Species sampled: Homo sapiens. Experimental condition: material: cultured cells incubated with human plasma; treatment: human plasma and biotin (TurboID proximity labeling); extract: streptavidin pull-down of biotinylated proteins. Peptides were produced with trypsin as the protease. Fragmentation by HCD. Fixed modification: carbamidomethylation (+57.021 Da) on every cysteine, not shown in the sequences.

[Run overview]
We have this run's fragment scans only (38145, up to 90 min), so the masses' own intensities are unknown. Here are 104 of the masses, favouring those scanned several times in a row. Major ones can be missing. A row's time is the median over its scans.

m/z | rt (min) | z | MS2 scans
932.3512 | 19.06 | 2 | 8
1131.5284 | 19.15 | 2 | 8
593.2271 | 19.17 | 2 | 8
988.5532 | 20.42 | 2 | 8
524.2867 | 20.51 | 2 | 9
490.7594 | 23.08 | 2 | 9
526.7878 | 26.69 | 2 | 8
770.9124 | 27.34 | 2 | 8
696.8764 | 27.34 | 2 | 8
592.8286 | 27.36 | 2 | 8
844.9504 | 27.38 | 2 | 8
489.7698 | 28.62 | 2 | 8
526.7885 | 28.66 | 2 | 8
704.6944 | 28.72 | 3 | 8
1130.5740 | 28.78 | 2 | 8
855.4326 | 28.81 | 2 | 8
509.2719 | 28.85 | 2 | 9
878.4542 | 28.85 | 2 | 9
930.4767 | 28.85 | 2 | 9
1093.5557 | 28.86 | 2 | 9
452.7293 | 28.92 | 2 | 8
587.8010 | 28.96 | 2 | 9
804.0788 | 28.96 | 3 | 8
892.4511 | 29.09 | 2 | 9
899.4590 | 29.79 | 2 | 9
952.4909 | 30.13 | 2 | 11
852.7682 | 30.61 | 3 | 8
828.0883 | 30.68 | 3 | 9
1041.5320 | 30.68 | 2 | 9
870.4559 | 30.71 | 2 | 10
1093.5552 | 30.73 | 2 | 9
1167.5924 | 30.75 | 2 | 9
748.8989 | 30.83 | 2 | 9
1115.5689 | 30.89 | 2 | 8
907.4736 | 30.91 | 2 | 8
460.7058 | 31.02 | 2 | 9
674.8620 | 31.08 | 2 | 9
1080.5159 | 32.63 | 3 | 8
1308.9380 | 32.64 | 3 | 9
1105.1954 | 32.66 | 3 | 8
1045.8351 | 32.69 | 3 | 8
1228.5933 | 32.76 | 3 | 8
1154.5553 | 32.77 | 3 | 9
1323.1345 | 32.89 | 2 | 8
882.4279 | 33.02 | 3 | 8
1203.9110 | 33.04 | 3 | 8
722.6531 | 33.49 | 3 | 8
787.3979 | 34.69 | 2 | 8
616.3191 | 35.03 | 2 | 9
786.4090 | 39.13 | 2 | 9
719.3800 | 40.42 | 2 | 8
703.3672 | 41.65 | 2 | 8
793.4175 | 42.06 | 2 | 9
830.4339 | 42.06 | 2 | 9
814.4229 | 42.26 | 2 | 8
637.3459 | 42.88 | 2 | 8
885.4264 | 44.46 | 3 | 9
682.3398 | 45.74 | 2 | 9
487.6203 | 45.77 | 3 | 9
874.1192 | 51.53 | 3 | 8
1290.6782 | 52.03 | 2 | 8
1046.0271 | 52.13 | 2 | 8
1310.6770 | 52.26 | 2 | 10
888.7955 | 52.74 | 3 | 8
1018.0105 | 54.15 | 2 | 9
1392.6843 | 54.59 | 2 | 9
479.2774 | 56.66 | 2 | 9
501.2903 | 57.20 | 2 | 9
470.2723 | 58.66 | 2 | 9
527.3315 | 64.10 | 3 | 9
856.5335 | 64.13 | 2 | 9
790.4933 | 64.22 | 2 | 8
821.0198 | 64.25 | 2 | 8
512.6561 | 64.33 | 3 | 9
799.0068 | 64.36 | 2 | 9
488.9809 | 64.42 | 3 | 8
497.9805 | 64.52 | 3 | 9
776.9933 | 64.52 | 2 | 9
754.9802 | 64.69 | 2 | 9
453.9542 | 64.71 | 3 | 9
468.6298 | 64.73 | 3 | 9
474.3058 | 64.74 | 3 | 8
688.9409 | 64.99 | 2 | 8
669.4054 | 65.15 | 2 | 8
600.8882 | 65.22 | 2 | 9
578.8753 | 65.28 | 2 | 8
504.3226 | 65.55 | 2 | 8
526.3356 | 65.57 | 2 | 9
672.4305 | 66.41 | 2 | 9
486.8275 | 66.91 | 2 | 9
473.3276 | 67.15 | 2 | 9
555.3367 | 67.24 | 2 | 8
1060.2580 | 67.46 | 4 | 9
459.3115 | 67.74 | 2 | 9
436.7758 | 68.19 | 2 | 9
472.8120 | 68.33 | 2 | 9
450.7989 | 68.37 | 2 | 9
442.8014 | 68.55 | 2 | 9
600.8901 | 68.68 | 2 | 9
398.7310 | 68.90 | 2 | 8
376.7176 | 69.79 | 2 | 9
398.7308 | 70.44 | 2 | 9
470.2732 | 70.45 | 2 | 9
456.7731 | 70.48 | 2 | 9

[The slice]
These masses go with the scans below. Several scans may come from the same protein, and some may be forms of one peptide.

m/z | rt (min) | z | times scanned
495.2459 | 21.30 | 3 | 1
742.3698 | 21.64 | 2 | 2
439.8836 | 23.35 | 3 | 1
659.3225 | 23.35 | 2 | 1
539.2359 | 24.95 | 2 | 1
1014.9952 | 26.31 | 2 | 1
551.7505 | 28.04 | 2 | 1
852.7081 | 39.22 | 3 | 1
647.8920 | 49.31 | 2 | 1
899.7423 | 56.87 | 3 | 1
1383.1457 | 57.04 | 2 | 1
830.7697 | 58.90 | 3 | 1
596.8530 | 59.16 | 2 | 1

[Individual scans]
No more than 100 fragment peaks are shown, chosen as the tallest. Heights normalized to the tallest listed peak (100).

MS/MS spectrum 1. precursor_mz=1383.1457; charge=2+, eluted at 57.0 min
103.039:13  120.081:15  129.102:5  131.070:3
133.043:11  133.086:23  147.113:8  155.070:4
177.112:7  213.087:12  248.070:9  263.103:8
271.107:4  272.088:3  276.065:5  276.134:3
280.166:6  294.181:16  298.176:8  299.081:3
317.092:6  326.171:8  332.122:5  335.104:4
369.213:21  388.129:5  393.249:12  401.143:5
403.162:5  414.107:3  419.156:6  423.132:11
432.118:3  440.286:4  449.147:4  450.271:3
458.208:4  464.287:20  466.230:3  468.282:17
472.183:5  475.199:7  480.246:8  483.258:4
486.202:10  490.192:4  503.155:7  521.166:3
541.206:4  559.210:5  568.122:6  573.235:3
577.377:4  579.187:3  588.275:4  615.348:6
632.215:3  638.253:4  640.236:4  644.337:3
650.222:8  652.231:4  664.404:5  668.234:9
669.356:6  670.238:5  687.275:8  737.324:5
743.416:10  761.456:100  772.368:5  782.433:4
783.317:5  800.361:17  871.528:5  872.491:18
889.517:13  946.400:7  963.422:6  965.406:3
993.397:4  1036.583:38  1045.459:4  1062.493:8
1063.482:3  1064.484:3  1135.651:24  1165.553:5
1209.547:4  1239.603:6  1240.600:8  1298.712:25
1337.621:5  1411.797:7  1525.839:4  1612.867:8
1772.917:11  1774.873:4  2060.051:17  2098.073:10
Fragment ions: y1 (147.113), y2 (294.181), y3 (393.249), y4 (464.287), y5 (577.377), y6 (664.404), y7 (761.456), y8 (889.517), y9 (1036.583), y10 (1135.651), y11 (1298.712), y12 (1411.797), y13 (1525.839), y14 (1612.867), y15 (1772.917), y18 (2098.073), b2 (263.103), b3 (423.132), b6 (668.234), b9 (993.397), y1-H2O (129.102), y8-NH3 (872.491), b5-H2O (579.187), b6-H2O (650.222), a6 (640.236), a9 (965.406), int(PD) (213.087), int(CS) (248.070), int(DC) (276.065), int(FQ) (276.134), int(PSL-H2O) (280.166), int(PSL) (298.176), int(CSS-H2O) (317.092), int(PDI) (326.171), int(CSS) (335.104), int(PSLA) (369.213), int(PSLAV) (468.282), int(ICSN) (475.199), int(PDIC) (486.202), int(PDICS) (573.235), int(PSLAVF) (615.348), int(PDICSN) (687.275), immonium F (120.081), immonium C(cam) (133.043)
Leading candidate: FDCSSAPDICSNLYVFQPSLAVFK - 99%
From: DnaJ homolog subfamily C member 10 (DNAJC10, Q8IXB1)

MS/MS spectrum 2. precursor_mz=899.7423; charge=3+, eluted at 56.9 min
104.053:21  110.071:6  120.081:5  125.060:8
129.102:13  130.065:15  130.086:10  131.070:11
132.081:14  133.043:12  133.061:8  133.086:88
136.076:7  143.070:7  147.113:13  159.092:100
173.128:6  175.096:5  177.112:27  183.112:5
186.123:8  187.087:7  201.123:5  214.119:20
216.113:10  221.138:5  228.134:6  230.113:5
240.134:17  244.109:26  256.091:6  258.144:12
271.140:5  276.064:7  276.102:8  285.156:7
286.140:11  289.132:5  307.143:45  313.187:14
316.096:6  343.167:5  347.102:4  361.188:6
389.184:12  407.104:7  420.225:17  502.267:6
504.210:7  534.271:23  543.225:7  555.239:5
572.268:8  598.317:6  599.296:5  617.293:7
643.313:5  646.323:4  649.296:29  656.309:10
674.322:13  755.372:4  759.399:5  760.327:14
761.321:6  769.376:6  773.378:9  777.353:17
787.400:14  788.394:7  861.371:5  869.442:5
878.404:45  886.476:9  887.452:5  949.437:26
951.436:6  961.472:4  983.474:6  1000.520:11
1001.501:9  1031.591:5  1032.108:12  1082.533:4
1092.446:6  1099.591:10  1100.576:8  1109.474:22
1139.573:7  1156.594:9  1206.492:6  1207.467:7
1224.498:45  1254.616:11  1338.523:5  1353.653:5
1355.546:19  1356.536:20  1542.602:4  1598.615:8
Fragment ions: y1 (147.113), y2 (307.143), y3 (420.225), y4 (534.271), y5 (649.296), y6 (777.353), y7 (878.404), y8 (949.437), y9 (1109.474), y9(2+) (555.239), y10 (1224.498), y11 (1355.546), y13 (1598.615), b2 (201.123), b3 (258.144), b4 (389.184), b5 (502.267), b6 (617.293), b7 (674.322), b8 (787.400), b9 (886.476), b10 (1000.520), b11 (1099.591), b12 (1156.594), y1-H2O (129.102), y1-NH3 (130.086), y2-H2O (289.132), y6-NH3 (760.327), y7-NH3 (861.371), y9-NH3 (1092.446), y10-H2O (1206.492), y10-NH3 (1207.467), y11-NH3 (1338.523), b2-H2O (183.112), b3-H2O (240.134), b7-H2O (656.309), b10-NH3 (983.474), b12-NH3 (1139.573), a2 (173.128), a4 (361.188), a7 (646.323), int(VN-CO) (186.123), int(VN) (214.119), int(GW-CO) (216.113), int(NL) (228.134), int(TQ) (230.113), int(GW) (244.109), int(NVG) (271.140), int(DC) (276.064), int(SGM) (276.102), int(LDG) (286.140), int(VNV) (313.187), int(DCA) (347.102), int(MDC) (407.104), immonium M (104.053), immonium C(cam) (133.043), immonium W (159.092)
Leading candidate: LSGMLDGLVNVGWMDCATQDNLCK - 99%
From: DnaJ homolog subfamily C member 10 (DNAJC10, Q8IXB1)

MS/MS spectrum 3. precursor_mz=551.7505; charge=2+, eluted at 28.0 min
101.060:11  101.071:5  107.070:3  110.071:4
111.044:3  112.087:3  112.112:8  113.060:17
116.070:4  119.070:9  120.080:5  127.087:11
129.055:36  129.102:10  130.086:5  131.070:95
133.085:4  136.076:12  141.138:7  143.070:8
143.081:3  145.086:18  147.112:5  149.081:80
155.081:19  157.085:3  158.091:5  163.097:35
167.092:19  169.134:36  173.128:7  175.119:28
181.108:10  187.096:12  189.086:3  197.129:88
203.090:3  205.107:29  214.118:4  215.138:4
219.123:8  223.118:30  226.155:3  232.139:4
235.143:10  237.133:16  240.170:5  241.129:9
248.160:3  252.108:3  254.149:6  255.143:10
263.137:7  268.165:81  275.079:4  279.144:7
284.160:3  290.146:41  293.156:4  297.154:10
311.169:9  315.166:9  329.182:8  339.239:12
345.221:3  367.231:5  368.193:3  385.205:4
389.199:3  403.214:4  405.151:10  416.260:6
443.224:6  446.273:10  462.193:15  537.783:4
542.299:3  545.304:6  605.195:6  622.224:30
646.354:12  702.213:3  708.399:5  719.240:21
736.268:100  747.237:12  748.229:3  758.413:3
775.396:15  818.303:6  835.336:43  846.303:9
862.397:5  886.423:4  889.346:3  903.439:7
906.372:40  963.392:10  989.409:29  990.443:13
Fragment ions: y1 (175.119), y2 (290.146), y4 (462.193), y5 (622.224), y6 (736.268), y7 (835.336), y8 (906.372), y9 (963.392), b2 (197.129), b3 (268.165), b4 (367.231), y1-NH3 (158.091), y5-NH3 (605.195), y6-NH3 (719.240), y7-NH3 (818.303), y8-NH3 (889.346), a1 (112.112), a2 (169.134), a3 (240.170), a4 (339.239), immonium R-NH3 (112.087)
Leading candidate: [Delta:H(2)C(2)]-IGAVNCGDDR - 85%
From: DnaJ homolog subfamily C member 10 (DNAJC10, Q8IXB1)

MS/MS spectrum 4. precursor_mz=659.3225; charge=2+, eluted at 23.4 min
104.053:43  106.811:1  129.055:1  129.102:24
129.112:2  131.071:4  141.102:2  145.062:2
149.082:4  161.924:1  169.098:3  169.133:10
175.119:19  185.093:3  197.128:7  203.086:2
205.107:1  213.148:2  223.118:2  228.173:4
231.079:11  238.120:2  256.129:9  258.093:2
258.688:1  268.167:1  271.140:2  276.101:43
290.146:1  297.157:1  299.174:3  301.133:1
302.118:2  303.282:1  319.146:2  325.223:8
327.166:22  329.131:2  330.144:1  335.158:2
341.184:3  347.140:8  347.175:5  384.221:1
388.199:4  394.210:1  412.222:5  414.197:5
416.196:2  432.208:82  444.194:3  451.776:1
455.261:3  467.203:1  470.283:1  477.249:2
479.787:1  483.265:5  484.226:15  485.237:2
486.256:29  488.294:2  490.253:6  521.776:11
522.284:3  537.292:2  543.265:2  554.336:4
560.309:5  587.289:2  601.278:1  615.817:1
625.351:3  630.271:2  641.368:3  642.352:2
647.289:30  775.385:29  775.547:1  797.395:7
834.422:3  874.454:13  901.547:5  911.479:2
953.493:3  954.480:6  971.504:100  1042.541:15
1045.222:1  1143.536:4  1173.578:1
Fragment ions: y1 (175.119), y2 (290.146), y4 (484.226), y5 (647.289), y6 (775.385), y6(2+) (388.199), y7 (874.454), y8 (971.504), y8(2+) (486.256), y9 (1042.541), y9(2+) (521.776), y10 (1173.578), y10(2+) (587.289), y11(2+) (615.817), b2 (145.062), b3 (276.101), b4 (347.140), b5 (444.194), b6 (543.265), b8 (834.422), b11 (1143.536), y3-NH3 (330.144), y4-NH3 (467.203), y5-NH3 (630.271), y8-H2O (953.493), y8-NH3 (954.480), y8-H2O(2+) (477.249), b3-H2O (258.093), b4-H2O (329.131), a4 (319.146), a5 (416.196), int(AP-CO) (141.102), int(AP) (169.098), int(PV-CO) (169.133), int(PV) (197.128), int(MA) (203.086), int(VK) (228.173), int(APV) (268.167), int(YH) (301.133), int(PVK) (325.223), immonium M (104.053), immonium R (129.112)
Leading candidate: SGMAPVKYHGDR - 99%
From: DnaJ homolog subfamily C member 10 (DNAJC10, Q8IXB1)

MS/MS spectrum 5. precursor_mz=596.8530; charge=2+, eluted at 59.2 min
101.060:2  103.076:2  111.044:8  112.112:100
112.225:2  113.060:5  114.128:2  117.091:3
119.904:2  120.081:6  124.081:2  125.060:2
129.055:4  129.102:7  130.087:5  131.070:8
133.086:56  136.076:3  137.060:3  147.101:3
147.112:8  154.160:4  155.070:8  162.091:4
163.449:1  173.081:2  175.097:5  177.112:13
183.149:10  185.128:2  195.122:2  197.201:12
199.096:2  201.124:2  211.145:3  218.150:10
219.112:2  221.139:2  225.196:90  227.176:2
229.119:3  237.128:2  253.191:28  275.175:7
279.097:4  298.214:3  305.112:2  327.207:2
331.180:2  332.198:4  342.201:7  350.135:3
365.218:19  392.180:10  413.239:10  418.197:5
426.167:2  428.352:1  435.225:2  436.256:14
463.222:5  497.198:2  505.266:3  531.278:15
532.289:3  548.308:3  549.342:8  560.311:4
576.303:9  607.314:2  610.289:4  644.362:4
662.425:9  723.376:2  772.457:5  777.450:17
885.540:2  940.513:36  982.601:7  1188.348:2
Fragment ions: y1 (147.112), y2 (218.150), y3 (365.218), y4 (436.256), y5 (549.342), y5(2+) (275.175), y6 (662.425), y7 (777.450), y8 (940.513), b2 (253.191), b4 (531.278), b5 (644.362), y1-H2O (129.102), y1-NH3 (130.087), y2-NH3 (201.124), a1 (112.112), a2 (225.196), int(LA) (185.128), int(AF) (219.112), int(IL) (227.176), int(DI) (229.119), int(YD) (279.097), int(ILA) (298.214), int(LAF) (332.198), int(DIL) (342.201), int(LYD) (392.180), int(DILA) (413.239), int(LYDI) (505.266), immonium F (120.081), immonium Y (136.076)
Leading candidate: [Delta:H(2)C(2)]-ILYDILAFAK - 90%
From: DnaJ homolog subfamily C member 10 (DNAJC10, Q8IXB1)

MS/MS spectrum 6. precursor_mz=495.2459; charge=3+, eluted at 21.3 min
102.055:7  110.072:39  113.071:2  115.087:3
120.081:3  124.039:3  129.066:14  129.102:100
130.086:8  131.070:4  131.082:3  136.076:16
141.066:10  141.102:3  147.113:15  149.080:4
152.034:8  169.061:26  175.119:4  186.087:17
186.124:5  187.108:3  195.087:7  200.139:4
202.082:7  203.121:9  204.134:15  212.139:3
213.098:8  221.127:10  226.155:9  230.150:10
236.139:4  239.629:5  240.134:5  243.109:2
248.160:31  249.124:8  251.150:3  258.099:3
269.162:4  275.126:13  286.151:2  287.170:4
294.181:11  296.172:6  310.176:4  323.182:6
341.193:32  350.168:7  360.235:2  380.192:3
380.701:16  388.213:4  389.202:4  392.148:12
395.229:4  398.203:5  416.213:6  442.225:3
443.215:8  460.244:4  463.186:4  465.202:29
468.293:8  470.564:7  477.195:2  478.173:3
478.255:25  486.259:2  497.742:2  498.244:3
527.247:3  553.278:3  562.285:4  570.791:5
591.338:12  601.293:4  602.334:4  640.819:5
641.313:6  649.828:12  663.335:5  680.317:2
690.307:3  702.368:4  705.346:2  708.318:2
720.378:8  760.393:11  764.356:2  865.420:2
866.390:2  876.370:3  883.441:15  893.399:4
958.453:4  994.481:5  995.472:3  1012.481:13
Fragment ions: y1 (147.113), y2 (204.134), y3 (341.193), y4 (478.255), y4(2+) (239.629), y5 (591.338), y5(2+) (296.172), y6 (720.378), y7 (883.441), y7(2+) (442.225), y8 (1012.481), y9(2+) (570.791), y11(2+) (649.828), b2 (186.087), b3 (243.109), b6 (601.293), b7 (764.356), b8 (893.399), y1-H2O (129.102), y1-NH3 (130.086), y2-H2O (186.124), y2-NH3 (187.108), y3-H2O (323.182), y4-H2O (460.244), y6-H2O (702.368), y8-H2O (994.481), y8-H2O(2+) (497.742), y9-NH3(2+) (562.285), y11-H2O(2+) (640.819), y11-NH3(2+) (641.313), y12-NH3(2+) (705.346), b2-NH3 (169.061), b8-NH3 (876.370), int(GTK-H2O) (269.162), int(GTK) (287.170), int(EIH) (380.192), int(GTKE) (416.213), immonium E (102.055), immonium H (110.072), immonium Y (136.076), y8-H2O(2+) iso1 (498.244)
Leading candidate: GQGTKEYEIHHGK - 99%
From: DnaJ homolog subfamily C member 10 (DNAJC10, Q8IXB1)

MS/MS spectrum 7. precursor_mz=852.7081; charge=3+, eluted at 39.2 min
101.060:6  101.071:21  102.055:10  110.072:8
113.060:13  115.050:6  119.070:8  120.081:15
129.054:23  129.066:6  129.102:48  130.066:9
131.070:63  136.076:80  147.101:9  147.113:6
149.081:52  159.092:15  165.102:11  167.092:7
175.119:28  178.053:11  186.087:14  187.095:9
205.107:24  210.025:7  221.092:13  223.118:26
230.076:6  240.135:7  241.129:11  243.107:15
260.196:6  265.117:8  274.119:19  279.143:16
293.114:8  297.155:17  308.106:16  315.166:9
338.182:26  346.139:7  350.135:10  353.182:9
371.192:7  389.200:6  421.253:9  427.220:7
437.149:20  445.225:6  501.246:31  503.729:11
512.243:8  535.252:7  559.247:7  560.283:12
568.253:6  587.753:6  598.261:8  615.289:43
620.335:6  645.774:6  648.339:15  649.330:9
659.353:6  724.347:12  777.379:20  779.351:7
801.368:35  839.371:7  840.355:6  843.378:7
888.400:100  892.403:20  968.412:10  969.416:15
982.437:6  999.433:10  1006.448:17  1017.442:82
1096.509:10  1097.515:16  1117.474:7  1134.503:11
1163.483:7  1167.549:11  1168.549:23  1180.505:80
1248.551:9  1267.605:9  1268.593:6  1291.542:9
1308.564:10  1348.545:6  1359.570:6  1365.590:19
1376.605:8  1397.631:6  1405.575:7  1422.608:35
Fragment ions: y1 (175.119), y2 (338.182), y3 (501.246), y4 (615.289), y5 (801.368), y6 (888.400), y7 (1017.442), y8 (1180.505), y9 (1308.564), y10 (1365.590), y11 (1422.608), y19(3+) (779.351), b2 (221.092), b3 (350.135), b5 (535.252), b6 (648.339), b7 (777.379), b8 (892.403), b9 (1006.448), b9(2+) (503.729), b10 (1134.503), b12 (1248.551), b13 (1376.605), y4-NH3 (598.261), y7-H2O (999.433), y8-NH3 (1163.483), y9-NH3 (1291.542), y11-NH3 (1405.575), b10-NH3 (1117.474), b10-NH3(2+) (559.247), b11-NH3(2+) (587.753), b13-NH3 (1359.570), int(GG) (115.050), int(QG) (186.087), int(DN) (230.076), int(NQ) (243.107), int(YE-CO) (265.117), int(SW) (274.119), int(YE) (293.114), int(GEK-H2O) (297.155), int(GEK) (315.166), immonium Q (101.071), immonium E (102.055), immonium Y (136.076), immonium W (159.092)
Leading candidate: YGEKGLEDNQGGQYESWNYYR - 99%
From: DnaJ homolog subfamily C member 10 (DNAJC10, Q8IXB1)

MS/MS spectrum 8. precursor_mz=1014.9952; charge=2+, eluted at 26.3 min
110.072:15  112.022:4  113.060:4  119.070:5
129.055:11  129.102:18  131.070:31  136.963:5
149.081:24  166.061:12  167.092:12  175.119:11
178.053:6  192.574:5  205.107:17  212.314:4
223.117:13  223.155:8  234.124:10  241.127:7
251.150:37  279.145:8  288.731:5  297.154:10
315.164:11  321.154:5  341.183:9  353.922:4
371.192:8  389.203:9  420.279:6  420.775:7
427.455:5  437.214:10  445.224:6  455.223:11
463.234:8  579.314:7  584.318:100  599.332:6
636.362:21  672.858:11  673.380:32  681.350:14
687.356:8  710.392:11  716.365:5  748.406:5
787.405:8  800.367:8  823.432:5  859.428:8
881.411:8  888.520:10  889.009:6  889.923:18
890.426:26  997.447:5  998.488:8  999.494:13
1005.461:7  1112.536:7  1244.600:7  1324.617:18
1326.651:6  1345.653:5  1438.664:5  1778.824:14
Fragment ions: y5 (579.314), y6 (716.365), y7 (787.405), y9 (998.488), y10 (1112.536), y12 (1324.617), y13 (1438.664), y16 (1778.824), y16(2+) (889.923), b2 (251.150), b4 (463.234), y1-H2O (129.102), y16-NH3(2+) (881.411), b4-H2O (445.224), b6-H2O (687.356), a2 (223.155), int(PDK) (341.183), int(PDKN) (455.223), immonium H (110.072), y16(2+) iso1 (890.426)
Leading candidate: LHPDKNPN[Deamidated]NPNAHGDFLK - 75% or LHPDKNPNNPN[Deamidated]AHGDFLK - 20%
Positional isomers that this scan does not fully resolve.
From: DnaJ homolog subfamily C member 10 (DNAJC10, Q8IXB1)

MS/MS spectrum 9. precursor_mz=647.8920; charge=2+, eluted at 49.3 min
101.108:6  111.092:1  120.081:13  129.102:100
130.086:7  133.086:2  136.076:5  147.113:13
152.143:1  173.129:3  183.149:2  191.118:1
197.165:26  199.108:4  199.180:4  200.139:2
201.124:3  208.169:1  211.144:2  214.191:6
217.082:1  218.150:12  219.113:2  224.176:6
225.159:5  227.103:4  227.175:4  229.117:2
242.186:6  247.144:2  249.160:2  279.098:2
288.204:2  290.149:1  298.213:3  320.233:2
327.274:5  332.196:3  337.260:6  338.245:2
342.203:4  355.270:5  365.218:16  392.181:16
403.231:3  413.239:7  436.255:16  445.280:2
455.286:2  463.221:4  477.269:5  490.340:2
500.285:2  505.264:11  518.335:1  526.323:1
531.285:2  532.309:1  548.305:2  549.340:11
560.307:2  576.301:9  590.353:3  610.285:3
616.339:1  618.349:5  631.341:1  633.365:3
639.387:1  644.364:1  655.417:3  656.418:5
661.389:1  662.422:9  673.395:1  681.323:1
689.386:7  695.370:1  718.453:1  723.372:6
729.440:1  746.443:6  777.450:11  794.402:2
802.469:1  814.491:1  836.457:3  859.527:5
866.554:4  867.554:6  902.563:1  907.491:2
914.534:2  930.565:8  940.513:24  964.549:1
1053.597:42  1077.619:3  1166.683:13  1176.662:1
Against scan 5, this peptide measures about 102.08 Da heavier. The peaks in common include that scan's y1, y2, y3, y4, y5, y6, y7 and y8. Moved by the same mass: scan 5's b2 to 355.270 (b3 here), b4 to 633.365 (b5 here), b5 to 746.443 (b6 here).
Fragment ions: y1 (147.113), y2 (218.150), y3 (365.218), y4 (436.255), y5 (549.340), y6 (662.422), y7 (777.450), y8 (940.513), y9 (1053.597), y10 (1166.683), b2 (242.186), b3 (355.270), b4 (518.335), b5 (633.365), b6 (746.443), b7 (859.527), b8 (930.565), y1-H2O (129.102), y1-NH3 (130.086), y2-H2O (200.139), y2-NH3 (201.124), y5-NH3 (532.309), b2-H2O (224.176), b2-NH3 (225.159), b3-H2O (337.260), b3-NH3 (338.245), b5-NH3 (616.339), a1 (101.108), a2 (214.191), a3 (327.274), a4 (490.340), a6 (718.453), int(AF-CO) (191.118), int(IL-CO) (199.180), int(AF) (219.113), int(IL) (227.175), int(DI) (229.117), int(YD) (279.098), int(AFA) (290.149), int(ILA) (298.213), int(LAF) (332.196), int(DIL) (342.203), int(LYD) (392.181), int(LAFA) (403.231), int(DILA) (413.239), int(ILAF) (445.280), int(ILYD) (505.264), immonium F (120.081), immonium Y (136.076)
Leading candidate: KILYDILAFAK - 99%
From: DnaJ homolog subfamily C member 10 (DNAJC10, Q8IXB1)

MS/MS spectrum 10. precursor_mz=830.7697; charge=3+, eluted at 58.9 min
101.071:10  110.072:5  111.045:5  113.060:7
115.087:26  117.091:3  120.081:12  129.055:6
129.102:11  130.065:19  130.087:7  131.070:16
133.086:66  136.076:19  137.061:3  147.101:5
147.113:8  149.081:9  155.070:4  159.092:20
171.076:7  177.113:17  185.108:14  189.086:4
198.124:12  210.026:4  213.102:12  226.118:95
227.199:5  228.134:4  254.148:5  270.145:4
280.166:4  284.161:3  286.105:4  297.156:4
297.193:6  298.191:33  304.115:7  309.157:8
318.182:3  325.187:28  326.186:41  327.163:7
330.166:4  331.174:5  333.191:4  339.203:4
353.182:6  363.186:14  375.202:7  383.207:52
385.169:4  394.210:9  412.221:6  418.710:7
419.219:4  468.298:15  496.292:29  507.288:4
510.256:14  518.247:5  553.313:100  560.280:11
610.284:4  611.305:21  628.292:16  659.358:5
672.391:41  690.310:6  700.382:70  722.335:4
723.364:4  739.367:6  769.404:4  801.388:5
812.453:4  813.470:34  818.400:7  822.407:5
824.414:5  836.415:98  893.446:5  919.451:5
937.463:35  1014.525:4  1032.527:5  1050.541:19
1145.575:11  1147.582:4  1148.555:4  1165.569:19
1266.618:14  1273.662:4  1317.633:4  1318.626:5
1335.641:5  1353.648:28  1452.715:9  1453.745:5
Fragment ions: y1 (147.113), y3 (363.186), y4 (510.256), y5 (611.305), y6 (739.367), y7 (836.415), y7(2+) (418.710), y8 (937.463), y9 (1050.541), y10 (1165.569), y11 (1266.618), y12 (1353.648), y13 (1452.715), b2 (326.186), b3 (383.207), b4 (496.292), b5 (553.313), b6 (700.382), b7 (813.470), y1-H2O (129.102), y1-NH3 (130.087), y6-NH3 (722.335), y7-H2O (818.400), y8-H2O (919.451), y9-H2O (1032.527), y10-NH3 (1148.555), y12-H2O (1335.641), a2 (298.191), a4 (468.298), a6 (672.391), int(ST-H2O) (171.076), int(ST) (189.086), int(PQ-CO) (198.124), int(PQ) (226.118), int(QV) (228.134), int(STD-H2O) (286.105), int(STD) (304.115), int(LGF) (318.182), int(PQV) (325.187), int(TDL) (330.166), int(LPQ) (339.203), int(GLGF) (375.202), int(PQVS) (412.221), int(PQVSTD) (628.292), int(PQTFSE) (690.310), immonium Q (101.071), immonium F (120.081), immonium W (159.092)
Leading candidate: [Delta:H(2)C(2)]-IWGLGFLPQVSTDLTPQTFSEK - 90%
From: DnaJ homolog subfamily C member 10 (DNAJC10, Q8IXB1)

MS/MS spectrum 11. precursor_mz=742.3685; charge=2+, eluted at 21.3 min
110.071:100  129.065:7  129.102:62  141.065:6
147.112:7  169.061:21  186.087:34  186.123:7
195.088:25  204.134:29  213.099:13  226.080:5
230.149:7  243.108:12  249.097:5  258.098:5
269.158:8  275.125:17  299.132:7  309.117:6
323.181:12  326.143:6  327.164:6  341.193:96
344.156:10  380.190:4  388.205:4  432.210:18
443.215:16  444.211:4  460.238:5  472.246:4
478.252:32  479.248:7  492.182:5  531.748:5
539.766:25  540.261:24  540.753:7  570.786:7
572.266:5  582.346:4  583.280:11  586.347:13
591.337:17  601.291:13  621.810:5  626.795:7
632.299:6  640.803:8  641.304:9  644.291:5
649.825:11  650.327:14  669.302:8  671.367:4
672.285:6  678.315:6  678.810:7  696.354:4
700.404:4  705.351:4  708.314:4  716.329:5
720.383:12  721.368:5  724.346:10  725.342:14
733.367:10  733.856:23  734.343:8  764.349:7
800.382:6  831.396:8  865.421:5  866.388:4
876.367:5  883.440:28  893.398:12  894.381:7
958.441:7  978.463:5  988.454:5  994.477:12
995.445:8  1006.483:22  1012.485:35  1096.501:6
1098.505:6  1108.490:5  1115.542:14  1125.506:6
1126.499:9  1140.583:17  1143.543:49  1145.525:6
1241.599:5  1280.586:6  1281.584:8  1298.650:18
The same neutral mass as scan 6, in a different charge state and at about the same time. The peaks in common include that scan's y3, y4, y5, y6, y7, y8, y9(2+) and y11(2+).
Fragment ions: y1 (147.112), y2 (204.134), y3 (341.193), y4 (478.252), y5 (591.337), y6 (720.383), y7 (883.440), y8 (1012.485), y9 (1140.583), y9(2+) (570.786), y11 (1298.650), y11(2+) (649.825), b2 (186.087), b3 (243.108), b4 (344.156), b5 (472.246), b6 (601.291), b7 (764.349), b8 (893.398), b9 (1006.483), b10 (1143.543), b10(2+) (572.266), b11 (1280.586), b11(2+) (640.803), b12(2+) (669.302), y1-H2O (129.102), y2-H2O (186.123), y3-H2O (323.181), y4-H2O (460.238), y7-H2O (865.421), y8-H2O (994.477), y8-NH3 (995.445), y11-NH3(2+) (641.304), y12-NH3(2+) (705.351), b2-NH3 (169.061), b3-NH3 (226.080), b4-H2O (326.143), b6-H2O (583.280), b8-NH3 (876.367), b10-NH3 (1126.499), b11-NH3(2+) (632.299), a10 (1115.542), precursor-H2O(2+) (733.367), precursor-NH3(2+) (733.856), int(HG) (195.088), int(TK) (230.149), int(HH) (275.125), int(EIH) (380.190), immonium H (110.071), y11(2+) iso1 (650.327), b11 iso1 (1281.584)
Leading candidate: GQGTKEYEIHHGK - 99%
From: DnaJ homolog subfamily C member 10 (DNAJC10, Q8IXB1)

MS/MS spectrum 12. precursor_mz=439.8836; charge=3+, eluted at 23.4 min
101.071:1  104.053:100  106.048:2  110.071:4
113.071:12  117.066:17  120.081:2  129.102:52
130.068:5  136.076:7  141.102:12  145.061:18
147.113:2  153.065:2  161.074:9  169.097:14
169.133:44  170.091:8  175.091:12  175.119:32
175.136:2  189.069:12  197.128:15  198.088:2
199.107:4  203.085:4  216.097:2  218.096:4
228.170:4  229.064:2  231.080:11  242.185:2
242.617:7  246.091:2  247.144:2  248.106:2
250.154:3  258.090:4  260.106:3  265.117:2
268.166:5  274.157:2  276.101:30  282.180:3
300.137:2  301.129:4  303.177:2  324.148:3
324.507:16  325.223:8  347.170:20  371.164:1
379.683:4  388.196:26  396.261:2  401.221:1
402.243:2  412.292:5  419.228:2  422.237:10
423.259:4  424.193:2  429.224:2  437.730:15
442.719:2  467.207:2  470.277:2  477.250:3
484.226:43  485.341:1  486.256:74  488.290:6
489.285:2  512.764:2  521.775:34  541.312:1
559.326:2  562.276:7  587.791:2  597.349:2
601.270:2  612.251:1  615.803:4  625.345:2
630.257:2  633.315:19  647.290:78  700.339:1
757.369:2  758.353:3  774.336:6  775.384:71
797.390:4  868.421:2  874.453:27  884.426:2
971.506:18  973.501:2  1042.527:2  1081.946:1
The same neutral mass as scan 4, in a different charge state and at about the same time. Shared peaks include scan 4's y5, y6, y6(2+), y7, y8, y8(2+), y9(2+) and y11(2+).
Fragment ions: y1 (175.119), y3 (347.170), y4 (484.226), y4(2+) (242.617), y5 (647.290), y5(2+) (324.148), y6 (775.384), y6(2+) (388.196), y7 (874.453), y7(2+) (437.730), y8 (971.506), y8(2+) (486.256), y9(2+) (521.775), y11(2+) (615.803), b2 (145.061), b3 (276.101), y5-NH3 (630.257), y6-H2O (757.369), y6-NH3 (758.353), y6-NH3(2+) (379.683), y8-H2O(2+) (477.250), b3-H2O (258.090), a2 (117.066), a3 (248.106), int(AP-CO) (141.102), int(GM-CO) (161.074), int(AP) (169.097), int(PV-CO) (169.133), int(MA-CO) (175.091), int(GM) (189.069), int(PV) (197.128), int(MA) (203.085), int(VK) (228.170), int(GMA) (260.106), int(APV) (268.166), int(MAP) (300.137), int(YH) (301.129), int(PVK) (325.223), int(APVK) (396.261), int(KYH) (429.224), int(PVKY) (488.290), int(PVKYH) (625.345), immonium M (104.053), immonium H (110.071), immonium Y (136.076)
Leading candidate: SGMAPVKYHGDR - 99%
From: DnaJ homolog subfamily C member 10 (DNAJC10, Q8IXB1)

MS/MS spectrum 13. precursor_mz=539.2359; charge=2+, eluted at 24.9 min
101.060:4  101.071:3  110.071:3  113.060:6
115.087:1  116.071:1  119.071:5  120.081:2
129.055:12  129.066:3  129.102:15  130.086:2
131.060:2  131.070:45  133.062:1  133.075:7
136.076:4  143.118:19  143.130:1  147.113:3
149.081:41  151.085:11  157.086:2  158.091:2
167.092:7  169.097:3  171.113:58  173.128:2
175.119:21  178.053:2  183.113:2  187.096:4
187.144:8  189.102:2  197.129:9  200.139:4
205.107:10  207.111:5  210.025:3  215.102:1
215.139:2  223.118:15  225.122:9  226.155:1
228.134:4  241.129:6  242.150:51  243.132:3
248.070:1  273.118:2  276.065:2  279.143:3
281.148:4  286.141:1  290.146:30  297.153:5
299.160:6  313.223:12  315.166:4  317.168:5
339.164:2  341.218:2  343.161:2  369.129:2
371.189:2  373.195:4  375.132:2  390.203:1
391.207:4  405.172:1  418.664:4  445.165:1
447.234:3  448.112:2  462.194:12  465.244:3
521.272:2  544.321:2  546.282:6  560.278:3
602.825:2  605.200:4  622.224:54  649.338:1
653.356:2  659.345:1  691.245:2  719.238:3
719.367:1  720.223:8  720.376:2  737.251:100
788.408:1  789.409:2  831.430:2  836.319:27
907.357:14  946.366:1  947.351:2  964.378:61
Relative to scan 3, this peptide measures about 25.03 Da lighter. Shared peaks include scan 3's y1, y2, y4 and y5.
Fragment ions: y1 (175.119), y2 (290.146), y3 (405.172), y4 (462.194), y5 (622.224), y6 (737.251), y6(2+) (369.129), y7 (836.319), y7(2+) (418.664), y8 (907.357), y9 (964.378), b2 (171.113), b3 (242.150), b4 (341.218), y1-NH3 (158.091), y2-NH3 (273.118), y4-NH3 (445.165), y5-NH3 (605.200), y6-H2O (719.238), y6-NH3 (720.223), y9-H2O (946.366), y9-NH3 (947.351), a2 (143.118), a4 (313.223), int(GA-CO) (101.071), int(GA) (129.066), int(VN[Deamidated]) (215.102), int(GAV) (228.134), int(N[Deamidated]C-CO) (248.070), int(N[Deamidated]C) (276.065), int(AVN[Deamidated]) (286.141), int(GAVN[Deamidated]) (343.161), int(VN[Deamidated]C) (375.132), int(N[Deamidated]CGD) (448.112)
Leading candidate: IGAVN[Deamidated]CGDDR - 99%
From: DnaJ homolog subfamily C member 10 (DNAJC10, Q8IXB1)

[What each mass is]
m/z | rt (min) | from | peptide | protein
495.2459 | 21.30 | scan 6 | GQGTKEYEIHHGK | DNAJC10
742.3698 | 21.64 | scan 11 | GQGTKEYEIHHGK | DNAJC10
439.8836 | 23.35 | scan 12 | SGMAPVKYHGDR | DNAJC10
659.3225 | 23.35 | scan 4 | SGMAPVKYHGDR | DNAJC10
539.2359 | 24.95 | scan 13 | IGAVN[Deamidated]CGDDR | DNAJC10
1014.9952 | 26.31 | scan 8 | LHPDKNPN[Deamidated]NPNAHGDFLK (site uncertain) | DNAJC10
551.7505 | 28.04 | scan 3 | [Delta:H(2)C(2)]-IGAVNCGDDR | DNAJC10
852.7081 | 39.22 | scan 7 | YGEKGLEDNQGGQYESWNYYR | DNAJC10
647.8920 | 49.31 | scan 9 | KILYDILAFAK | DNAJC10
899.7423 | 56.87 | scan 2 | LSGMLDGLVNVGWMDCATQDNLCK | DNAJC10
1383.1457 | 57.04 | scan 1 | FDCSSAPDICSNLYVFQPSLAVFK | DNAJC10
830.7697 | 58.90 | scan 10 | [Delta:H(2)C(2)]-IWGLGFLPQVSTDLTPQTFSEK | DNAJC10
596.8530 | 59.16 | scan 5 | [Delta:H(2)C(2)]-ILYDILAFAK | DNAJC10

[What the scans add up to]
- Scans 1, 2, 3, 4, 5, 6, 7, 8, 9, 10, 11, 12 and 13: 10 peptides of DnaJ homolog subfamily C member 10 (DNAJC10, Q8IXB1). These scans cover residues 62-79, 99-119, 181-190, 209-220, 279-302, 401-448 and 662-683 of its 793 residues.